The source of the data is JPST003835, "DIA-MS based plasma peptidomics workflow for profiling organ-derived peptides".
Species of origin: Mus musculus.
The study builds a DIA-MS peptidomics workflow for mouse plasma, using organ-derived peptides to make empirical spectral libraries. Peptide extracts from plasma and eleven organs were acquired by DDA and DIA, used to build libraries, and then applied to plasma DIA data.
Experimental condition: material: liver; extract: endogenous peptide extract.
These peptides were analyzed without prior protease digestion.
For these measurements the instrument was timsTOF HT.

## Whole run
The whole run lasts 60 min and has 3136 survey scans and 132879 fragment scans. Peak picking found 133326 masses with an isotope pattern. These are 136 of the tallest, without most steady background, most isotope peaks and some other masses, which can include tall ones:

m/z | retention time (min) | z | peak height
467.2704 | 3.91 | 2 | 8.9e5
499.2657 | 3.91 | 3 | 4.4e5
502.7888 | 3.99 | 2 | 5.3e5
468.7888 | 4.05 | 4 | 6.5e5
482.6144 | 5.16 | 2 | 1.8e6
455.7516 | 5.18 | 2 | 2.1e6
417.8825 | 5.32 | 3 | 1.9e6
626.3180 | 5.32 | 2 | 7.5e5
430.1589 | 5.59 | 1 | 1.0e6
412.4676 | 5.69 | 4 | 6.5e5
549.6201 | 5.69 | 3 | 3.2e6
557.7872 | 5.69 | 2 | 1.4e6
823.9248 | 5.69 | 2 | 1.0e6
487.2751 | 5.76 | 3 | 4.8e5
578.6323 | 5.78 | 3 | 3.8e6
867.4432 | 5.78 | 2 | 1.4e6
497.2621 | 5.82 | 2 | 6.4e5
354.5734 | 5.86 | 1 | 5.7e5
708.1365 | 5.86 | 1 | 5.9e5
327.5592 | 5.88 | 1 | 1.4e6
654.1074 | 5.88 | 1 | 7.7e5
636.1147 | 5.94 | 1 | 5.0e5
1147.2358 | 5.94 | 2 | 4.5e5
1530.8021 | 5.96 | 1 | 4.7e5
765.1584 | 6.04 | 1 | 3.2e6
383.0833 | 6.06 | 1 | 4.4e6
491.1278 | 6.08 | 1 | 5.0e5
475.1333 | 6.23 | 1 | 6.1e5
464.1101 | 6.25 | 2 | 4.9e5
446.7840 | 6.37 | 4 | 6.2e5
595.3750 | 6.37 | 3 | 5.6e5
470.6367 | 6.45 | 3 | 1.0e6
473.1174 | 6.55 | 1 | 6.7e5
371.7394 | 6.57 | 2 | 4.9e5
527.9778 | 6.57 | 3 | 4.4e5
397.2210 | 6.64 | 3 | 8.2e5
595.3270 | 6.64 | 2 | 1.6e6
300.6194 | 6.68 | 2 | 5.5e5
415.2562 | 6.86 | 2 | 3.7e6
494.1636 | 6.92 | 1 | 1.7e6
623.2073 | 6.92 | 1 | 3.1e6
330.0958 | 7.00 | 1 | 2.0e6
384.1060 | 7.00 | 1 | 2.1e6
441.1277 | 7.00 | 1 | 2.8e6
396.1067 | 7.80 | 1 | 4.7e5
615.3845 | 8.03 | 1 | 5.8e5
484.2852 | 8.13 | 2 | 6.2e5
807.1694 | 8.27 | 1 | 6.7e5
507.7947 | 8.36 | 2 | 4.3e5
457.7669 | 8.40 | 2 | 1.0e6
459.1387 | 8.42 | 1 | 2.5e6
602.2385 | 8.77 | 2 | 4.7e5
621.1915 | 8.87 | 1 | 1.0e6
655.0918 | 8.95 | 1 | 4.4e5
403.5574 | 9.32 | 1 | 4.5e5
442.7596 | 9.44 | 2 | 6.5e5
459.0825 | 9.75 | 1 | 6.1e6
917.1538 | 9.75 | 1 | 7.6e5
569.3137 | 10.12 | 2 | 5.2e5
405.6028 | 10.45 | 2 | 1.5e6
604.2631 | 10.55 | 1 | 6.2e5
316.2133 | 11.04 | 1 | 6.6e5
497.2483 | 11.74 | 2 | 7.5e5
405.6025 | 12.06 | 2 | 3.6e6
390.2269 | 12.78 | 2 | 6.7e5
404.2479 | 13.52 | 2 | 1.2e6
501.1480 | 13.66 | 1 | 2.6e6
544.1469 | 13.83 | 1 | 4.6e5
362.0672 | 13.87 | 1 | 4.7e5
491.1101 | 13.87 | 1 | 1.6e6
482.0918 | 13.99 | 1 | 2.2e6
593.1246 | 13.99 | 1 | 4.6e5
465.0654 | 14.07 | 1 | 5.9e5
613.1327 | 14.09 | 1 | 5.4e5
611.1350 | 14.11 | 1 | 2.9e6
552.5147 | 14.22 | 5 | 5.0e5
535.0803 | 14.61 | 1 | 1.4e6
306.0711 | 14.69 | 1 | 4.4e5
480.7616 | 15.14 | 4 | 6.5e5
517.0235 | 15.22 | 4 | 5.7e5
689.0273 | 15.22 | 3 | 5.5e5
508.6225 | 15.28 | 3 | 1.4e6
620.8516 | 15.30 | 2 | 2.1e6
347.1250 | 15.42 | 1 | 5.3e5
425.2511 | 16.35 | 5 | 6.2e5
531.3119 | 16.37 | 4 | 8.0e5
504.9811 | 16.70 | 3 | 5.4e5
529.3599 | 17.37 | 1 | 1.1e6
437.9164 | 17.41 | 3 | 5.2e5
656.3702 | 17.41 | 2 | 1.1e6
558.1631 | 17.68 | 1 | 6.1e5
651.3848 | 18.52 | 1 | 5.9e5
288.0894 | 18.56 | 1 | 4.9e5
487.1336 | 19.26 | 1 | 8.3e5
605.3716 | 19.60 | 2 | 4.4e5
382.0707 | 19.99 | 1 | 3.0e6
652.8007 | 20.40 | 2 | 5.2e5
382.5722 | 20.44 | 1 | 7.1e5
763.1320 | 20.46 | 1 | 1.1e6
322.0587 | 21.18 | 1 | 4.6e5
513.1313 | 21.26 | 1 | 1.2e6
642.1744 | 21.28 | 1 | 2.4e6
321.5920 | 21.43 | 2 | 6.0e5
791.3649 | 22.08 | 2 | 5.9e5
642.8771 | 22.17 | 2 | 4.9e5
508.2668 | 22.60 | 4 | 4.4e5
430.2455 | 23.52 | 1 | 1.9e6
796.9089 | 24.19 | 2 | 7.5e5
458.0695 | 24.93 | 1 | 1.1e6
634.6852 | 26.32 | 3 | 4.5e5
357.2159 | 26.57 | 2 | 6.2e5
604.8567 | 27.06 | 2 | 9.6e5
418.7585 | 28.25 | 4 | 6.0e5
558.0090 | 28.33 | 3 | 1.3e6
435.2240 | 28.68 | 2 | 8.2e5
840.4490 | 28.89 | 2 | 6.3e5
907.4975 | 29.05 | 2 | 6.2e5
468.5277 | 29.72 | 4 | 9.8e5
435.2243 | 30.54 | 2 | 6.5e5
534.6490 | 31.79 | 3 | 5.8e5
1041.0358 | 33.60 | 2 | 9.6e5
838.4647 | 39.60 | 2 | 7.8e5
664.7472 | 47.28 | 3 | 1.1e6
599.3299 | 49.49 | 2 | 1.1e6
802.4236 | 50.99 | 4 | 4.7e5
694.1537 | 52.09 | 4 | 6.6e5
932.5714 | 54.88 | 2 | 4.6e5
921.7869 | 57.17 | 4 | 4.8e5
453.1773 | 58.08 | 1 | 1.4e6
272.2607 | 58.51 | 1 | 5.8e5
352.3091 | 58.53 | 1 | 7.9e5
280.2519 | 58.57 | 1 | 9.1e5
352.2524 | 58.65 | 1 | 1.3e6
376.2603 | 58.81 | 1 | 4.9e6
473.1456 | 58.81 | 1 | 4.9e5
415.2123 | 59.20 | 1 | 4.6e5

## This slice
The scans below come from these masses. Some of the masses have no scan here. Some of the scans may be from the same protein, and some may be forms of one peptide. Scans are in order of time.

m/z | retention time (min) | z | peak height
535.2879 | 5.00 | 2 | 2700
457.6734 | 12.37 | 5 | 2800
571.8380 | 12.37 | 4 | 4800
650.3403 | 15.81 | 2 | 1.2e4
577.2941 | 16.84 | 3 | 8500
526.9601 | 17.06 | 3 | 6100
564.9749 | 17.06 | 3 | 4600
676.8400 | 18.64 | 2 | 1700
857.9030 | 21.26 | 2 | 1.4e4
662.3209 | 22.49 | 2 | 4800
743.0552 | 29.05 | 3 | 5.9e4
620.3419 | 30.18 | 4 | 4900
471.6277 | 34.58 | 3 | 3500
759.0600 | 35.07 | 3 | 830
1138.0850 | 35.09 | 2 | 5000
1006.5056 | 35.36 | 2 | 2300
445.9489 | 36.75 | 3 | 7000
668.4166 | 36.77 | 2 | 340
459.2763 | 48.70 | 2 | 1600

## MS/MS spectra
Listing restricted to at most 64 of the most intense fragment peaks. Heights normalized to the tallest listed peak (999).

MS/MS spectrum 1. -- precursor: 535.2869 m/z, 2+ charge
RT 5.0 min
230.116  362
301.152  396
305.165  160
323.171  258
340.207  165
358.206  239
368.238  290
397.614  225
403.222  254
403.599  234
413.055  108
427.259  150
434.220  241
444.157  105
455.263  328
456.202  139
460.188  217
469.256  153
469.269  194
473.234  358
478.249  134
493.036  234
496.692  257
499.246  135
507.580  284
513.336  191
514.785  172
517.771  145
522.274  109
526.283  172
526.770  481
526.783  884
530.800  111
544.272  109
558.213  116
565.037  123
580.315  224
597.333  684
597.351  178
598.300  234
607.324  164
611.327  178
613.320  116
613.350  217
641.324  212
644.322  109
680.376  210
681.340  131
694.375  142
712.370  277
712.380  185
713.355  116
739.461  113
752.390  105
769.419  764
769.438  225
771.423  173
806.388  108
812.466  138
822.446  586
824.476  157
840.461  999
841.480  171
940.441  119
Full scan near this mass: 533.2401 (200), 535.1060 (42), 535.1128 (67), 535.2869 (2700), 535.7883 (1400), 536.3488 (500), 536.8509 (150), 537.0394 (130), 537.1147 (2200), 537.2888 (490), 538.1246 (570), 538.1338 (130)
First choice: KTQDPAKAPN, probability 0.99
From: Argininosuccinate synthase (Ass1, P16460)
Identified fragments:
ion	m/z
y2 +PN	230.116
y3 +A	301.152
y6 +PAK	597.333
y7 +D	712.370
b3 +KTQ	358.206
b4 +D	473.234
b6 +PA	641.324
b7 +K	769.419
b8 +A	840.461
b9^2 +P	469.256
y6-17	580.315
b4-17	456.202
b7-17	752.390
b8-18	822.446
a8	812.466
prec-18^2	526.283
prec-17^2	526.770

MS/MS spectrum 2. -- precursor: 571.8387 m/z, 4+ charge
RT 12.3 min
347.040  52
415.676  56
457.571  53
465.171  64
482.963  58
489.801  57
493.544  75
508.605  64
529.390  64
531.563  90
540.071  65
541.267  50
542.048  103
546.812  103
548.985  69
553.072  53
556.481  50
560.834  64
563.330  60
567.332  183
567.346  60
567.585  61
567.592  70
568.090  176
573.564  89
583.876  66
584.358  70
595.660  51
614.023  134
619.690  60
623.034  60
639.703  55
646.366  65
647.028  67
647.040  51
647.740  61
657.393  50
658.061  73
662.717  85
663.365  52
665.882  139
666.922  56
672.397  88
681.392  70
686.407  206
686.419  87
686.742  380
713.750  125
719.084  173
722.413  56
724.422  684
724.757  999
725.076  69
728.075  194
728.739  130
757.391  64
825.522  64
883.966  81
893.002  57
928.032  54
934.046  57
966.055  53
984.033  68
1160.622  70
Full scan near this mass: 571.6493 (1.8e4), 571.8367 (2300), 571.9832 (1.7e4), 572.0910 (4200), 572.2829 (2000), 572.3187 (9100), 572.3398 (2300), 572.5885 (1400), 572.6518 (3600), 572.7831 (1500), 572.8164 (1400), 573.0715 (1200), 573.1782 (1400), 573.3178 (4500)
First choice: INSLRLKEYHRLQSKVTAK, probability 0.90
From: Argininosuccinate synthase (Ass1, P16460)
Identified fragments:
ion	m/z
y11^2	665.882
y15^3	619.690
y16^3 +L	657.393
y17^3 +S	686.407
y18^3 +N	724.422
b5	584.358
b7 +LK	825.522
b15^2	934.046
b15^3	623.034
prec-18^4	567.332
prec-17^4	567.585
y17^3 isotope	686.742
y18^3 isotope	724.757

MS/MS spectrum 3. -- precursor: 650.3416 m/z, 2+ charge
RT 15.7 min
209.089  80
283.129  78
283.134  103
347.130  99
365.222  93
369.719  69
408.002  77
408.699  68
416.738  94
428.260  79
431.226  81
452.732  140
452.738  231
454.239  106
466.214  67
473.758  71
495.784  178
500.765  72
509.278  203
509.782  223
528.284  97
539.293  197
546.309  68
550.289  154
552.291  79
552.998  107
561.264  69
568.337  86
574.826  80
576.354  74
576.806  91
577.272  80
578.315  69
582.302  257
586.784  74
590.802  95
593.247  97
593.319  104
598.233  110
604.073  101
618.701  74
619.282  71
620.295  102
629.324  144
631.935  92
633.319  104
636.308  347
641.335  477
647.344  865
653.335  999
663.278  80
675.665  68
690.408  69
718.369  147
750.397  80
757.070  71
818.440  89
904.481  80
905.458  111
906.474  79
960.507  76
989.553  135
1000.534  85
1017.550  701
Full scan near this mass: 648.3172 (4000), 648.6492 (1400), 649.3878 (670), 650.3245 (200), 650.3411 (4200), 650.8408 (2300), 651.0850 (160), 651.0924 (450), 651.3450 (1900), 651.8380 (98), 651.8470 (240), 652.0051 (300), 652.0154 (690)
First choice: NPKNQAPPGLYT, probability 0.99
From: Argininosuccinate synthase (Ass1, P16460)
Identified fragments:
ion	m/z
y2 +YT	283.129
y5 +PGL	550.289
y6 +P	647.344
y7 +A	718.369
y11^2	593.319
b4	454.239
b5 +Q	582.302
b6 +A	653.335
b7 +P	750.397
b9 +PG	904.481
b9^2	452.738
b10 +L	1017.550
b10^2	509.278
b11^2 +Y	590.802
y6-18	629.324
b6-17	636.308
b10-17	1000.534
b10-17^2	500.765
a10	989.553
prec-18^2	641.335
int PPGL	365.222
int PPGLY	528.284
int PKNQA	539.293
b10^2 isotope	509.782

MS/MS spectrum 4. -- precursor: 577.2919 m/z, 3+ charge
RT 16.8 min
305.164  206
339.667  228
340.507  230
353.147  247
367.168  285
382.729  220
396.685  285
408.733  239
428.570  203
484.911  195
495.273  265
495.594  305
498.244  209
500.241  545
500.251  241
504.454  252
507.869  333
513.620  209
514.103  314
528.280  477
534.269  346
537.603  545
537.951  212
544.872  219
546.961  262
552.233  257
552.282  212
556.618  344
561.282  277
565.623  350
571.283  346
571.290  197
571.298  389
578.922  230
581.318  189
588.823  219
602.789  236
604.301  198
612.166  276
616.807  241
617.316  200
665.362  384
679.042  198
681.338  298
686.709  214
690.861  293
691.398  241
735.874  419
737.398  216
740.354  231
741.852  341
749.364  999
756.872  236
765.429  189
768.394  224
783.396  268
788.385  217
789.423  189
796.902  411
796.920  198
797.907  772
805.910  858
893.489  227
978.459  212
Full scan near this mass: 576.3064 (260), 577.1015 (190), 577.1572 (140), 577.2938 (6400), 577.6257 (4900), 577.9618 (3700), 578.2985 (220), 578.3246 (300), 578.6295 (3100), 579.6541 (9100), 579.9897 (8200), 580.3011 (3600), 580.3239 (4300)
First choice: HGATGKGNDQVRFELT, probability 0.99
From: Argininosuccinate synthase (Ass1, P16460)
Identified fragments:
ion	m/z
y5	665.362
y9^2	561.282
y14^2	768.394
y15^2 +G	796.902
b4	367.168
b6 +GK	552.282
b7^2 +G	305.164
b14^2	749.364
b15^2 +L	805.910
y15-17^2	788.385
b6-18	534.269
b12-17^2	602.789
b14-18^2	740.354
prec-18^3	571.290

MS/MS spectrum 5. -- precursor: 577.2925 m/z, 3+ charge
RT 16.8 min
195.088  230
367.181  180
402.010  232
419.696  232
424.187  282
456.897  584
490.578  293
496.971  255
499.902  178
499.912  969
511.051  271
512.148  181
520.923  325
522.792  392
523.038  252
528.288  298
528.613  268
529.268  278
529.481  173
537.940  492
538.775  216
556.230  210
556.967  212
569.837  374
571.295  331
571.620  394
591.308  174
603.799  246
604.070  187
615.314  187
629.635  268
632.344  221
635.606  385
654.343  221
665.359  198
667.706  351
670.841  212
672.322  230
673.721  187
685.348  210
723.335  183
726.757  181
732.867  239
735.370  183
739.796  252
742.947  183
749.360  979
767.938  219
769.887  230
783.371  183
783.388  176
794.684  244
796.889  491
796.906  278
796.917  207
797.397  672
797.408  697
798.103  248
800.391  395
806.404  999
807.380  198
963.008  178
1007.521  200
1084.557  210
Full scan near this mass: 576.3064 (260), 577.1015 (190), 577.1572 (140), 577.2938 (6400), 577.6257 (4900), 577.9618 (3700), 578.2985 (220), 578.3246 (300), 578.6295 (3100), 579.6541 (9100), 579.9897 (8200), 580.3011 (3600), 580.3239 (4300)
The same precursor as scan 4 and at about the same time. Shared peaks include that scan's b14^2, y5 and y15^2.
First choice: HGATGKGNDQVRFELT, probability 0.99
From: Argininosuccinate synthase (Ass1, P16460)
Identified fragments:
ion	m/z
y5	665.359
y8 +DQV	1007.521
y13^2	732.867
y15^2 +GA	796.906
b2 +HG	195.088
b5 +ATG	424.187
b9^2	419.696
b14^2	749.360
b7-18	591.308
b15-17^2	797.397
prec-18^3	571.295
prec-17^3	571.620

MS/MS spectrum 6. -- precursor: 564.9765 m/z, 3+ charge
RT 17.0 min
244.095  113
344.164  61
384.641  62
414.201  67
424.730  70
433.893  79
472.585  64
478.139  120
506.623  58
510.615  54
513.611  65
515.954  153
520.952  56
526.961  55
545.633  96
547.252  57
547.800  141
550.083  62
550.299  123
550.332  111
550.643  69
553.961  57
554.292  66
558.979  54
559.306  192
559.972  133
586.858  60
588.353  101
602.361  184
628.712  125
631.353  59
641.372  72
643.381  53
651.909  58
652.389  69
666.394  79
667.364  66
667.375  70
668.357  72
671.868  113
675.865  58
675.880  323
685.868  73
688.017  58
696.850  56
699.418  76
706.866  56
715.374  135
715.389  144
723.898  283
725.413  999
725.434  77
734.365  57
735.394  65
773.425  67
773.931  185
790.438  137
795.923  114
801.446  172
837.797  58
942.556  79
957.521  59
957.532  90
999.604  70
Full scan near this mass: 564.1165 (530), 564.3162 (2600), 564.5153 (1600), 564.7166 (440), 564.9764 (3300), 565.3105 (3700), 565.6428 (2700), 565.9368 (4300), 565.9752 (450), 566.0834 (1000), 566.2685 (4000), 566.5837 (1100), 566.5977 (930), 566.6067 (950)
First choice: NEVAGKHGVGRIDIVE, probability 0.99
From: Argininosuccinate synthase (Ass1, P16460)
Identified fragments:
ion	m/z
y7	801.446
y9 +GV	957.532
y10^2 +H	547.800
y13^2 +AGK	675.880
y14^2 +V	725.413
y15^3 +E	526.961
b2 +NE	244.095
b4 +VA	414.201
b13^2	667.364
b14^2 +I	723.898
b15^2 +V	773.425
y12-18^2	631.353
b14-17^2	715.374
prec-18^3	558.979
prec-17^3	559.306

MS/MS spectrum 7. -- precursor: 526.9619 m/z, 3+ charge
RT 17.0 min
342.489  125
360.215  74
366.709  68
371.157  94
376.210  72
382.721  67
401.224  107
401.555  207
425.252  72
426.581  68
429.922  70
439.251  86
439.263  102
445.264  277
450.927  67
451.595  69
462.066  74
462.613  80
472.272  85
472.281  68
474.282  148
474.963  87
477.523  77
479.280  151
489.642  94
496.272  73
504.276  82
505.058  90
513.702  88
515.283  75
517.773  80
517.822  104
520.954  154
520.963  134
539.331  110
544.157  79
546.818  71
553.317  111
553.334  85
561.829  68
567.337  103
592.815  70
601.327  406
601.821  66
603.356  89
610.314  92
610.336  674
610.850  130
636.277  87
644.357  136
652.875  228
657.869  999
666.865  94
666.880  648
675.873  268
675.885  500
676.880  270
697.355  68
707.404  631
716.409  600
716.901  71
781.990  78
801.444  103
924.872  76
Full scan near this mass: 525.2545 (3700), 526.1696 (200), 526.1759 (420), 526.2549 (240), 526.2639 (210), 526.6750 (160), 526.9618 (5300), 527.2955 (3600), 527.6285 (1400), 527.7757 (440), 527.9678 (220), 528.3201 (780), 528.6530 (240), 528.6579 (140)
Compared with scan 6, the neutral mass is about 114.04 Da lighter. The peaks in common include that scan's y7 and y13^2. Moved by the same mass, divided by the ion's charge: that scan's b13^2 to 610.336 (b12^2 here), b14^2 to 666.880 (b13^2 here), b15^2 to 716.409 (b14^2 here).
First choice: EVAGKHGVGRIDIVE, probability 0.99
From: Argininosuccinate synthase (Ass1, P16460)
Identified fragments:
ion	m/z
y3 +IVE	360.215
y7	801.444
y7^2	401.224
y9^2 +GV	479.280
y13^2	675.873
b10^2	496.272
b12^2 +ID	610.336
b13^2 +I	666.880
b14^2 +V	716.409
y14-17^2	716.901
b12-18^2	601.327
b12-17^2	601.821
b13-18^2	657.869
b14-18^2	707.404
prec-18^3	520.954

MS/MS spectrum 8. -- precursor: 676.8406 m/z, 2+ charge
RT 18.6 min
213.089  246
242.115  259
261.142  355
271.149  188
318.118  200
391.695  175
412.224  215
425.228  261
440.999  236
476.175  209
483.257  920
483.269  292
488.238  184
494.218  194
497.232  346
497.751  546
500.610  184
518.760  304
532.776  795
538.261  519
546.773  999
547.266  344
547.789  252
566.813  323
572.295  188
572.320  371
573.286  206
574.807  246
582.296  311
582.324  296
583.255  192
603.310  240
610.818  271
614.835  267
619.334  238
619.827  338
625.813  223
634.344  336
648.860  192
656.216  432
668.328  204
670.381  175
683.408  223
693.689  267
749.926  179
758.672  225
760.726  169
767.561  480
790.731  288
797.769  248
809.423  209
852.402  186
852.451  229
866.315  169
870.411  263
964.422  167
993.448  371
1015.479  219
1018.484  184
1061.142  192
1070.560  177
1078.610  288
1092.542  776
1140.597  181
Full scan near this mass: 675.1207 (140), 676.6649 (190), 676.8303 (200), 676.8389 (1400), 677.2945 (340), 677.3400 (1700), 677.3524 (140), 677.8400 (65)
First choice: DPAKAPNSPDVLE, probability 0.99
From: Argininosuccinate synthase (Ass1, P16460)
Identified fragments:
ion	m/z
y2 +LE	261.142
y5 +PDV	572.295
y8 +PNS	870.411
y11 +AKA	1140.597
y12^2 +P	619.334
b2 +DP	213.089
b4 +AK	412.224
b5 +A	483.257
b10	993.448
b10^2	497.232
b11 +V	1092.542
b11^2	546.773
b12^2 +L	603.310
y8-18	852.402
y12-17^2	610.818
b10-18^2	488.238
b11-17^2	538.261
prec-17^2	668.328

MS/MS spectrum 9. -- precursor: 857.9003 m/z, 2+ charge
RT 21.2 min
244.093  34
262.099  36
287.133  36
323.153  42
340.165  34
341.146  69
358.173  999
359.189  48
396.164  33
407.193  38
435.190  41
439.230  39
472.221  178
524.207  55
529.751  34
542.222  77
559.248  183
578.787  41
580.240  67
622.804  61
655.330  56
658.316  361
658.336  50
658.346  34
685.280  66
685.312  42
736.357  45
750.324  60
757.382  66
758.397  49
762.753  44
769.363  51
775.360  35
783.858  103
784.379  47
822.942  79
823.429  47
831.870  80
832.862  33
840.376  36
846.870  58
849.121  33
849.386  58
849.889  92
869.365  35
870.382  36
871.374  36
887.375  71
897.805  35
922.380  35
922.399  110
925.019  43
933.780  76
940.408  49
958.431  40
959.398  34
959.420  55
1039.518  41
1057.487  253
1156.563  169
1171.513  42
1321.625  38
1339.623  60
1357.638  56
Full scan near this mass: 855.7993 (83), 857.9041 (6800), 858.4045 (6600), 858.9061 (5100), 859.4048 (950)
First choice: SPYSYSTTAVVSNPQN, probability 0.99
From: Transthyretin (Ttr, P07309)
Identified fragments:
ion	m/z
y3 +PQN	358.173
y4 +N	472.221
y5 +S	559.248
y6 +V	658.316
y7 +V	757.382
b4	435.190
b6 +YS	685.280
b8 +TT	887.375
b9 +A	958.431
b10 +V	1057.487
b11 +V	1156.563
b13 +SN	1357.638
y2-17	244.093
y3-18	340.165
y3-17	341.146
y5-17	542.222
b5-18	580.240
b8-18	869.365
b9-18	940.408
b13-18	1339.623
a4	407.193
prec-17^2	849.386
prec-17^2 isotope	849.889

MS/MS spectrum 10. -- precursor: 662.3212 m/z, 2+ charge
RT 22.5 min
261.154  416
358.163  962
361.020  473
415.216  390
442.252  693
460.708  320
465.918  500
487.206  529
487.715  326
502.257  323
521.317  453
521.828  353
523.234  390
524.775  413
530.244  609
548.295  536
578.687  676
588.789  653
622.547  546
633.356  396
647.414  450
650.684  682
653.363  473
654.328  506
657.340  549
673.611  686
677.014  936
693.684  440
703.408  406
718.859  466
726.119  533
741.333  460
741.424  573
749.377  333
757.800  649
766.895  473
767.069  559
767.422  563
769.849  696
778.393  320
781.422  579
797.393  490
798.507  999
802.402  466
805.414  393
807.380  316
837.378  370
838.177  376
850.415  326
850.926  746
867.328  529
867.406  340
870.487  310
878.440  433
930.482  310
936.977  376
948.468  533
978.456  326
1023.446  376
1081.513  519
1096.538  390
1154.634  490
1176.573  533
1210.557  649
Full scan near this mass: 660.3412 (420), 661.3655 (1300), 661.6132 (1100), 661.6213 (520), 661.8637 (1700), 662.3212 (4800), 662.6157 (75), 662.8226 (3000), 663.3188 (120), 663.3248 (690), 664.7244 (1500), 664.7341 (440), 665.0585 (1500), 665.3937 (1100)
First choice: IEDVSKEFVEE, probability 0.90
From: Argininosuccinate synthase (Ass1, P16460)
Identified fragments:
ion	m/z
y4	523.234
y7 +SKE	867.406
y9 +DV	1081.513
y10 +E	1210.557
b3 +IED	358.163
b8	948.468
b10 +VE	1176.573
b10^2	588.789

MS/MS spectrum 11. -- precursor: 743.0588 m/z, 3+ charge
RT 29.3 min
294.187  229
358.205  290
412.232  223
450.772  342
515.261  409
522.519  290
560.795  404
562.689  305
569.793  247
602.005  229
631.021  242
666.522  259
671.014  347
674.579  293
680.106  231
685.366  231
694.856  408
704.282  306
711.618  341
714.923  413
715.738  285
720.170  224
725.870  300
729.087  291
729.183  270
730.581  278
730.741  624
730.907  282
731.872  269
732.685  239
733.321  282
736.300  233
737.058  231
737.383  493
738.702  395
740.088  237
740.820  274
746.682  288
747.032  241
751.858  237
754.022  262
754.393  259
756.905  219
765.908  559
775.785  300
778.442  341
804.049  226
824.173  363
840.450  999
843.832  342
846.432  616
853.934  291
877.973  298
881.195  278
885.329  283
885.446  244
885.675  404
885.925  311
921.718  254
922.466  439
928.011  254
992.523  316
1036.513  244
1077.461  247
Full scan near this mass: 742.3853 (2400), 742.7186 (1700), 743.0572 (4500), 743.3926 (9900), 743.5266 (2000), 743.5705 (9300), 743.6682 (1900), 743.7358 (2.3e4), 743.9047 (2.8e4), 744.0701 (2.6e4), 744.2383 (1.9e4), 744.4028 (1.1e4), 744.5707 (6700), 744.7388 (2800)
First choice: KTQDPAKAPNSPDVLEIEFK, probability 0.90
From: Argininosuccinate synthase (Ass1, P16460)
Identified fragments:
ion	m/z
y2 +FK	294.187
y6	778.442
y8 +DV	992.523
y16^2	877.973
b3 +KTQ	358.205
b8	840.450
b11^2 +PNS	569.793
b16^2	846.432
y12-18^2	685.366
b11-18^2	560.795
prec-18^3	737.058
prec-17^3	737.383

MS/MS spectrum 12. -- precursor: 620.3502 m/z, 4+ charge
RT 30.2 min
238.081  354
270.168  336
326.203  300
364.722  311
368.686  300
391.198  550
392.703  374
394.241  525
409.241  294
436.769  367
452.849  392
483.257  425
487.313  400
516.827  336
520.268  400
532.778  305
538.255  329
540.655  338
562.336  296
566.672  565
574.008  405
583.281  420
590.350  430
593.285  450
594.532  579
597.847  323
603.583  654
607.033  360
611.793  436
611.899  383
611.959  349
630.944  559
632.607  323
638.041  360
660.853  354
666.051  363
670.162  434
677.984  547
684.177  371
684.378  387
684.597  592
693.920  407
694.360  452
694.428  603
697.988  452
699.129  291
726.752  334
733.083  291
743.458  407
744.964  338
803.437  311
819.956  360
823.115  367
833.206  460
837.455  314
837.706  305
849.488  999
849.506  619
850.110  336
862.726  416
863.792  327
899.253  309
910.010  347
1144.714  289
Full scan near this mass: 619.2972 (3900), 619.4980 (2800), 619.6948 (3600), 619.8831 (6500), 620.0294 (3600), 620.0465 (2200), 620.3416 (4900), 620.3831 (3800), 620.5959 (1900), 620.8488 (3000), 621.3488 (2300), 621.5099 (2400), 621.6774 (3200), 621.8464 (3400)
First choice: DPAKAPNSPDVLEIEFKKGVPVK, probability 0.90
From: Argininosuccinate synthase (Ass1, P16460)
Identified fragments:
ion	m/z
y10	1144.714
y12^2 +LE	693.920
y13^2 +V	743.458
y15^2 +PD	849.488
y15^3	566.672
y18^3 +PNS	666.051
b5	483.257
b7 +PN	694.360
b8^2 +S	391.198
y3-17	326.203
b11-17^2	538.255
y12^2 isotope	694.428

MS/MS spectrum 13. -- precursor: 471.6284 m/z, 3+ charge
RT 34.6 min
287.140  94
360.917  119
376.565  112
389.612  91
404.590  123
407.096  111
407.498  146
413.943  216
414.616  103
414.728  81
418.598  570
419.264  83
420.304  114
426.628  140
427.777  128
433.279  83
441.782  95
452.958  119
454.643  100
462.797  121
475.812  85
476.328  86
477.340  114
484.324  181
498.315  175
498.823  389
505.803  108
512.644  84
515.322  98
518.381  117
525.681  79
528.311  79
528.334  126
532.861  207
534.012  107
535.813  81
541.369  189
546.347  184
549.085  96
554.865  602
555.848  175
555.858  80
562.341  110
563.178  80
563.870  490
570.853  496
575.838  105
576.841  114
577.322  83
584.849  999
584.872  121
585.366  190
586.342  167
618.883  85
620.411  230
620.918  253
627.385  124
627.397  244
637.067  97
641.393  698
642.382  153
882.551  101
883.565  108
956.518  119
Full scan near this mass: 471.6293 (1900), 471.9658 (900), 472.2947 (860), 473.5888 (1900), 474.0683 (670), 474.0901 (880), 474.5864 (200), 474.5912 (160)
First choice: (ac)-MLQKREKVLLL, probability 0.95
From: DIS3-like exonuclease 1 (Dis3l, Q8C0S1)
Identified fragments:
ion	m/z
y9^2	563.870
y10^2 +L	620.411
y10^3	413.943
b2 +(ac)-ML	287.140
b6^2	414.728
b7 +K	956.518
b8^2 +V	528.311
b9^2 +L	584.849
b10^2 +L	641.393
y9-18^2	554.865
b9-18^2	575.838
y10^2 isotope	620.918

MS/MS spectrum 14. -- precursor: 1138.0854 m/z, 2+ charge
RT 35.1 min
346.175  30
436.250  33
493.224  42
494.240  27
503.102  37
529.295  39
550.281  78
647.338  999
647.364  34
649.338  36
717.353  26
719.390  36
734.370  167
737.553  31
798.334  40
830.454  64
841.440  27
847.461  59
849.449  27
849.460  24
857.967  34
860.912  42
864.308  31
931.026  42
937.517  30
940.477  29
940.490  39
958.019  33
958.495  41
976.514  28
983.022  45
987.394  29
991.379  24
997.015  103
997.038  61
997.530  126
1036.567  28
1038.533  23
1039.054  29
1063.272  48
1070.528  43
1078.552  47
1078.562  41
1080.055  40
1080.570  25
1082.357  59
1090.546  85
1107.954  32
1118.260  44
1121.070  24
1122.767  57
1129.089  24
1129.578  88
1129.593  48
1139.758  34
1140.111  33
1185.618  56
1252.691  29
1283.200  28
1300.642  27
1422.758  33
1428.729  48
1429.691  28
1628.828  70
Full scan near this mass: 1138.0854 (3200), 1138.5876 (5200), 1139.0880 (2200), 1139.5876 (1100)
Compared with scan 3, the neutral mass is about 975.49 Da heavier. The peaks in common include scan 3's y5 and y6. Moved by the same mass, divided by the ion's charge: that scan's b6 to 1628.828 (b15 here), b9^2 to 940.477 (b18^2 here), b10^2 to 997.015 (b19^2 here), b11^2 to 1078.552 (b20^2 here).
First choice: ISYEAGILENPKNQAPPGLYT, probability 0.99
From: Argininosuccinate synthase (Ass1, P16460)
Identified fragments:
ion	m/z
y5	550.281
y6 +P	647.338
y11	1185.618
y13 +EN	1428.729
b4	493.224
b7 +AGI	734.370
b8 +L	847.461
b9 +E	976.514
b10 +N	1090.546
b15	1628.828
b18^2 +PPG	940.477
b19^2 +L	997.015
b20^2 +Y	1078.552
b3-18	346.175
b9-18	958.495
b12-18^2	649.338
prec-18^2	1129.089
prec-17^2	1129.578
prec-18^2 isotope	1129.593

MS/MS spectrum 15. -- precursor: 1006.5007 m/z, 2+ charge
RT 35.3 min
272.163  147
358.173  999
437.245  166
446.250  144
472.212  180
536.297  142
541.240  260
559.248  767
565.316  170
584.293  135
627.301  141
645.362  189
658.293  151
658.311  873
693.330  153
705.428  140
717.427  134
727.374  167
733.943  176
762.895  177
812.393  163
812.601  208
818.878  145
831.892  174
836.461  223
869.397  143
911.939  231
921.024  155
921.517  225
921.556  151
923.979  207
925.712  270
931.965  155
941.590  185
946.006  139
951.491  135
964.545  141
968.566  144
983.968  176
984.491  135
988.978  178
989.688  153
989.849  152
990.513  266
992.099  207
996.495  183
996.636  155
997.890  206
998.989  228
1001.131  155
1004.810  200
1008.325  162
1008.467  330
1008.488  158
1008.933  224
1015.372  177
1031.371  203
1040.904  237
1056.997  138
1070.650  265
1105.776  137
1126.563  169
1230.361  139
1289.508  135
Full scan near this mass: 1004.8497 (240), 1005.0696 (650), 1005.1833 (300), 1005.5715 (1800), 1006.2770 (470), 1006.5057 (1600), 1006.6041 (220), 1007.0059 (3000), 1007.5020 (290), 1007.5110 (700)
Relative to scan 9, this peptide measures about 297.20 Da heavier. The peaks in common include that scan's y3, y4, y5 and y6.
First choice: ALLSPYSYSTTAVVSNPQN, probability 0.90
From: Transthyretin (Ttr, P07309)
Identified fragments:
ion	m/z
y3 +PQN	358.173
y4 +N	472.212
y5 +S	559.248
y6 +V	658.311
b6	645.362
y5-18	541.240
int TAV	272.163

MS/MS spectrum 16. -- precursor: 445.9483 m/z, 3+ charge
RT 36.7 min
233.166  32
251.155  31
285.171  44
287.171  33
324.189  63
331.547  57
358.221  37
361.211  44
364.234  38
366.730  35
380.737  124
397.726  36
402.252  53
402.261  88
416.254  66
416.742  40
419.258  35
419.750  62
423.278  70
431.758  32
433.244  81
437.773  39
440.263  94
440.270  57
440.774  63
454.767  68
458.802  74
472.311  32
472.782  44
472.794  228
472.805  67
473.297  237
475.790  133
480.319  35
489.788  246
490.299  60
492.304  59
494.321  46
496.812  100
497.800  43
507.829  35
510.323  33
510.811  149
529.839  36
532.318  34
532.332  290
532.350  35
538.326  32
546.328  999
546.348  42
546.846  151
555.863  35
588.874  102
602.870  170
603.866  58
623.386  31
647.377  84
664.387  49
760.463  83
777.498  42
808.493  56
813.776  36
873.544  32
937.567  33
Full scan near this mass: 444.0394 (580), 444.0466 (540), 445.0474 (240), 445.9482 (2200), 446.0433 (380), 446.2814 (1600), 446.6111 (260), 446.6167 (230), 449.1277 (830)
First choice: RQPKHLLAFLL, probability 0.90
Identified fragments:
ion	m/z
b2 +RQ	285.171
b4 +PK	510.323
b5 +H	647.377
b5^2	324.189
b6 +L	760.463
b6^2	380.737
b7 +L	873.544
b8^2 +A	472.794
b9^2 +F	546.328
b10^2 +L	602.870
b4-18	492.304
prec-17^3	440.270
int HLL	364.234
b8^2 isotope	473.297

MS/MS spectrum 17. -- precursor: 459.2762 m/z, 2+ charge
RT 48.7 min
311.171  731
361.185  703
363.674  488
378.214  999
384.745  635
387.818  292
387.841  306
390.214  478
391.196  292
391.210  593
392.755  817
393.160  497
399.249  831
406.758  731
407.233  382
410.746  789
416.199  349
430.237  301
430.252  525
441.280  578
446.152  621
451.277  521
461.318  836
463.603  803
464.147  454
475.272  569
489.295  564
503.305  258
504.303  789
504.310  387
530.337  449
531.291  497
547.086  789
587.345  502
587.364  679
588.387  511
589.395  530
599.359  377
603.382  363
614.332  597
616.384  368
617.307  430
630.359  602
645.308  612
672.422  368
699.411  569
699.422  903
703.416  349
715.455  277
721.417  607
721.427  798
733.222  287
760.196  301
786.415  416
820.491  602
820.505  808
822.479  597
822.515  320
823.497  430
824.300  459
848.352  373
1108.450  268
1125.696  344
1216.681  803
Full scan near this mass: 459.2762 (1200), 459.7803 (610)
First choice: no reliable match

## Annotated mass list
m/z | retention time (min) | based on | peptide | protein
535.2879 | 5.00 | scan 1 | KTQDPAKAPN | Ass1
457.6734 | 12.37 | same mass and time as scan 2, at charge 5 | INSLRLKEYHRLQSKVTAK | Ass1
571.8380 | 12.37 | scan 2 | INSLRLKEYHRLQSKVTAK | Ass1
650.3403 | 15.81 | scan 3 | NPKNQAPPGLYT | Ass1
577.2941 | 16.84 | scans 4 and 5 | HGATGKGNDQVRFELT | Ass1
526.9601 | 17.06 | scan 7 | EVAGKHGVGRIDIVE | Ass1
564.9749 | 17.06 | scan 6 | NEVAGKHGVGRIDIVE | Ass1
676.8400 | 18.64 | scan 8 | DPAKAPNSPDVLE | Ass1
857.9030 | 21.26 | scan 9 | SPYSYSTTAVVSNPQN | Ttr
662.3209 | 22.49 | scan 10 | IEDVSKEFVEE | Ass1
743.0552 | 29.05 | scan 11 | KTQDPAKAPNSPDVLEIEFK | Ass1
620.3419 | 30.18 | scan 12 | DPAKAPNSPDVLEIEFKKGVPVK | Ass1
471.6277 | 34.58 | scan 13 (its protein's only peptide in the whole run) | (ac)-MLQKREKVLLL | Dis3l (rests on one peptide)
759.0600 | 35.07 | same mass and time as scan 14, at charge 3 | ISYEAGILENPKNQAPPGLYT | Ass1
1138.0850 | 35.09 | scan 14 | ISYEAGILENPKNQAPPGLYT | Ass1
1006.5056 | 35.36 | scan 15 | ALLSPYSYSTTAVVSNPQN | Ttr
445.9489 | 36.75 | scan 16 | RQPKHLLAFLL | -
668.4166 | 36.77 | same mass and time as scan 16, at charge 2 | RQPKHLLAFLL | -
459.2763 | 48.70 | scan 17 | unlabelled | -

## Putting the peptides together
- Scans 1, 2, 3, 4, 5, 6, 7, 8, 10, 11, 12 and 14: 11 peptides of Argininosuccinate synthase (Ass1, P16460). These scans cover residues 61-71, 116-131, 188-234, 255-270 and 394-412 of its 412 residues.
- Scans 9 and 15: 2 peptides of Transthyretin (Ttr, P07309). These scans cover residues 129-147 of its 147 residues.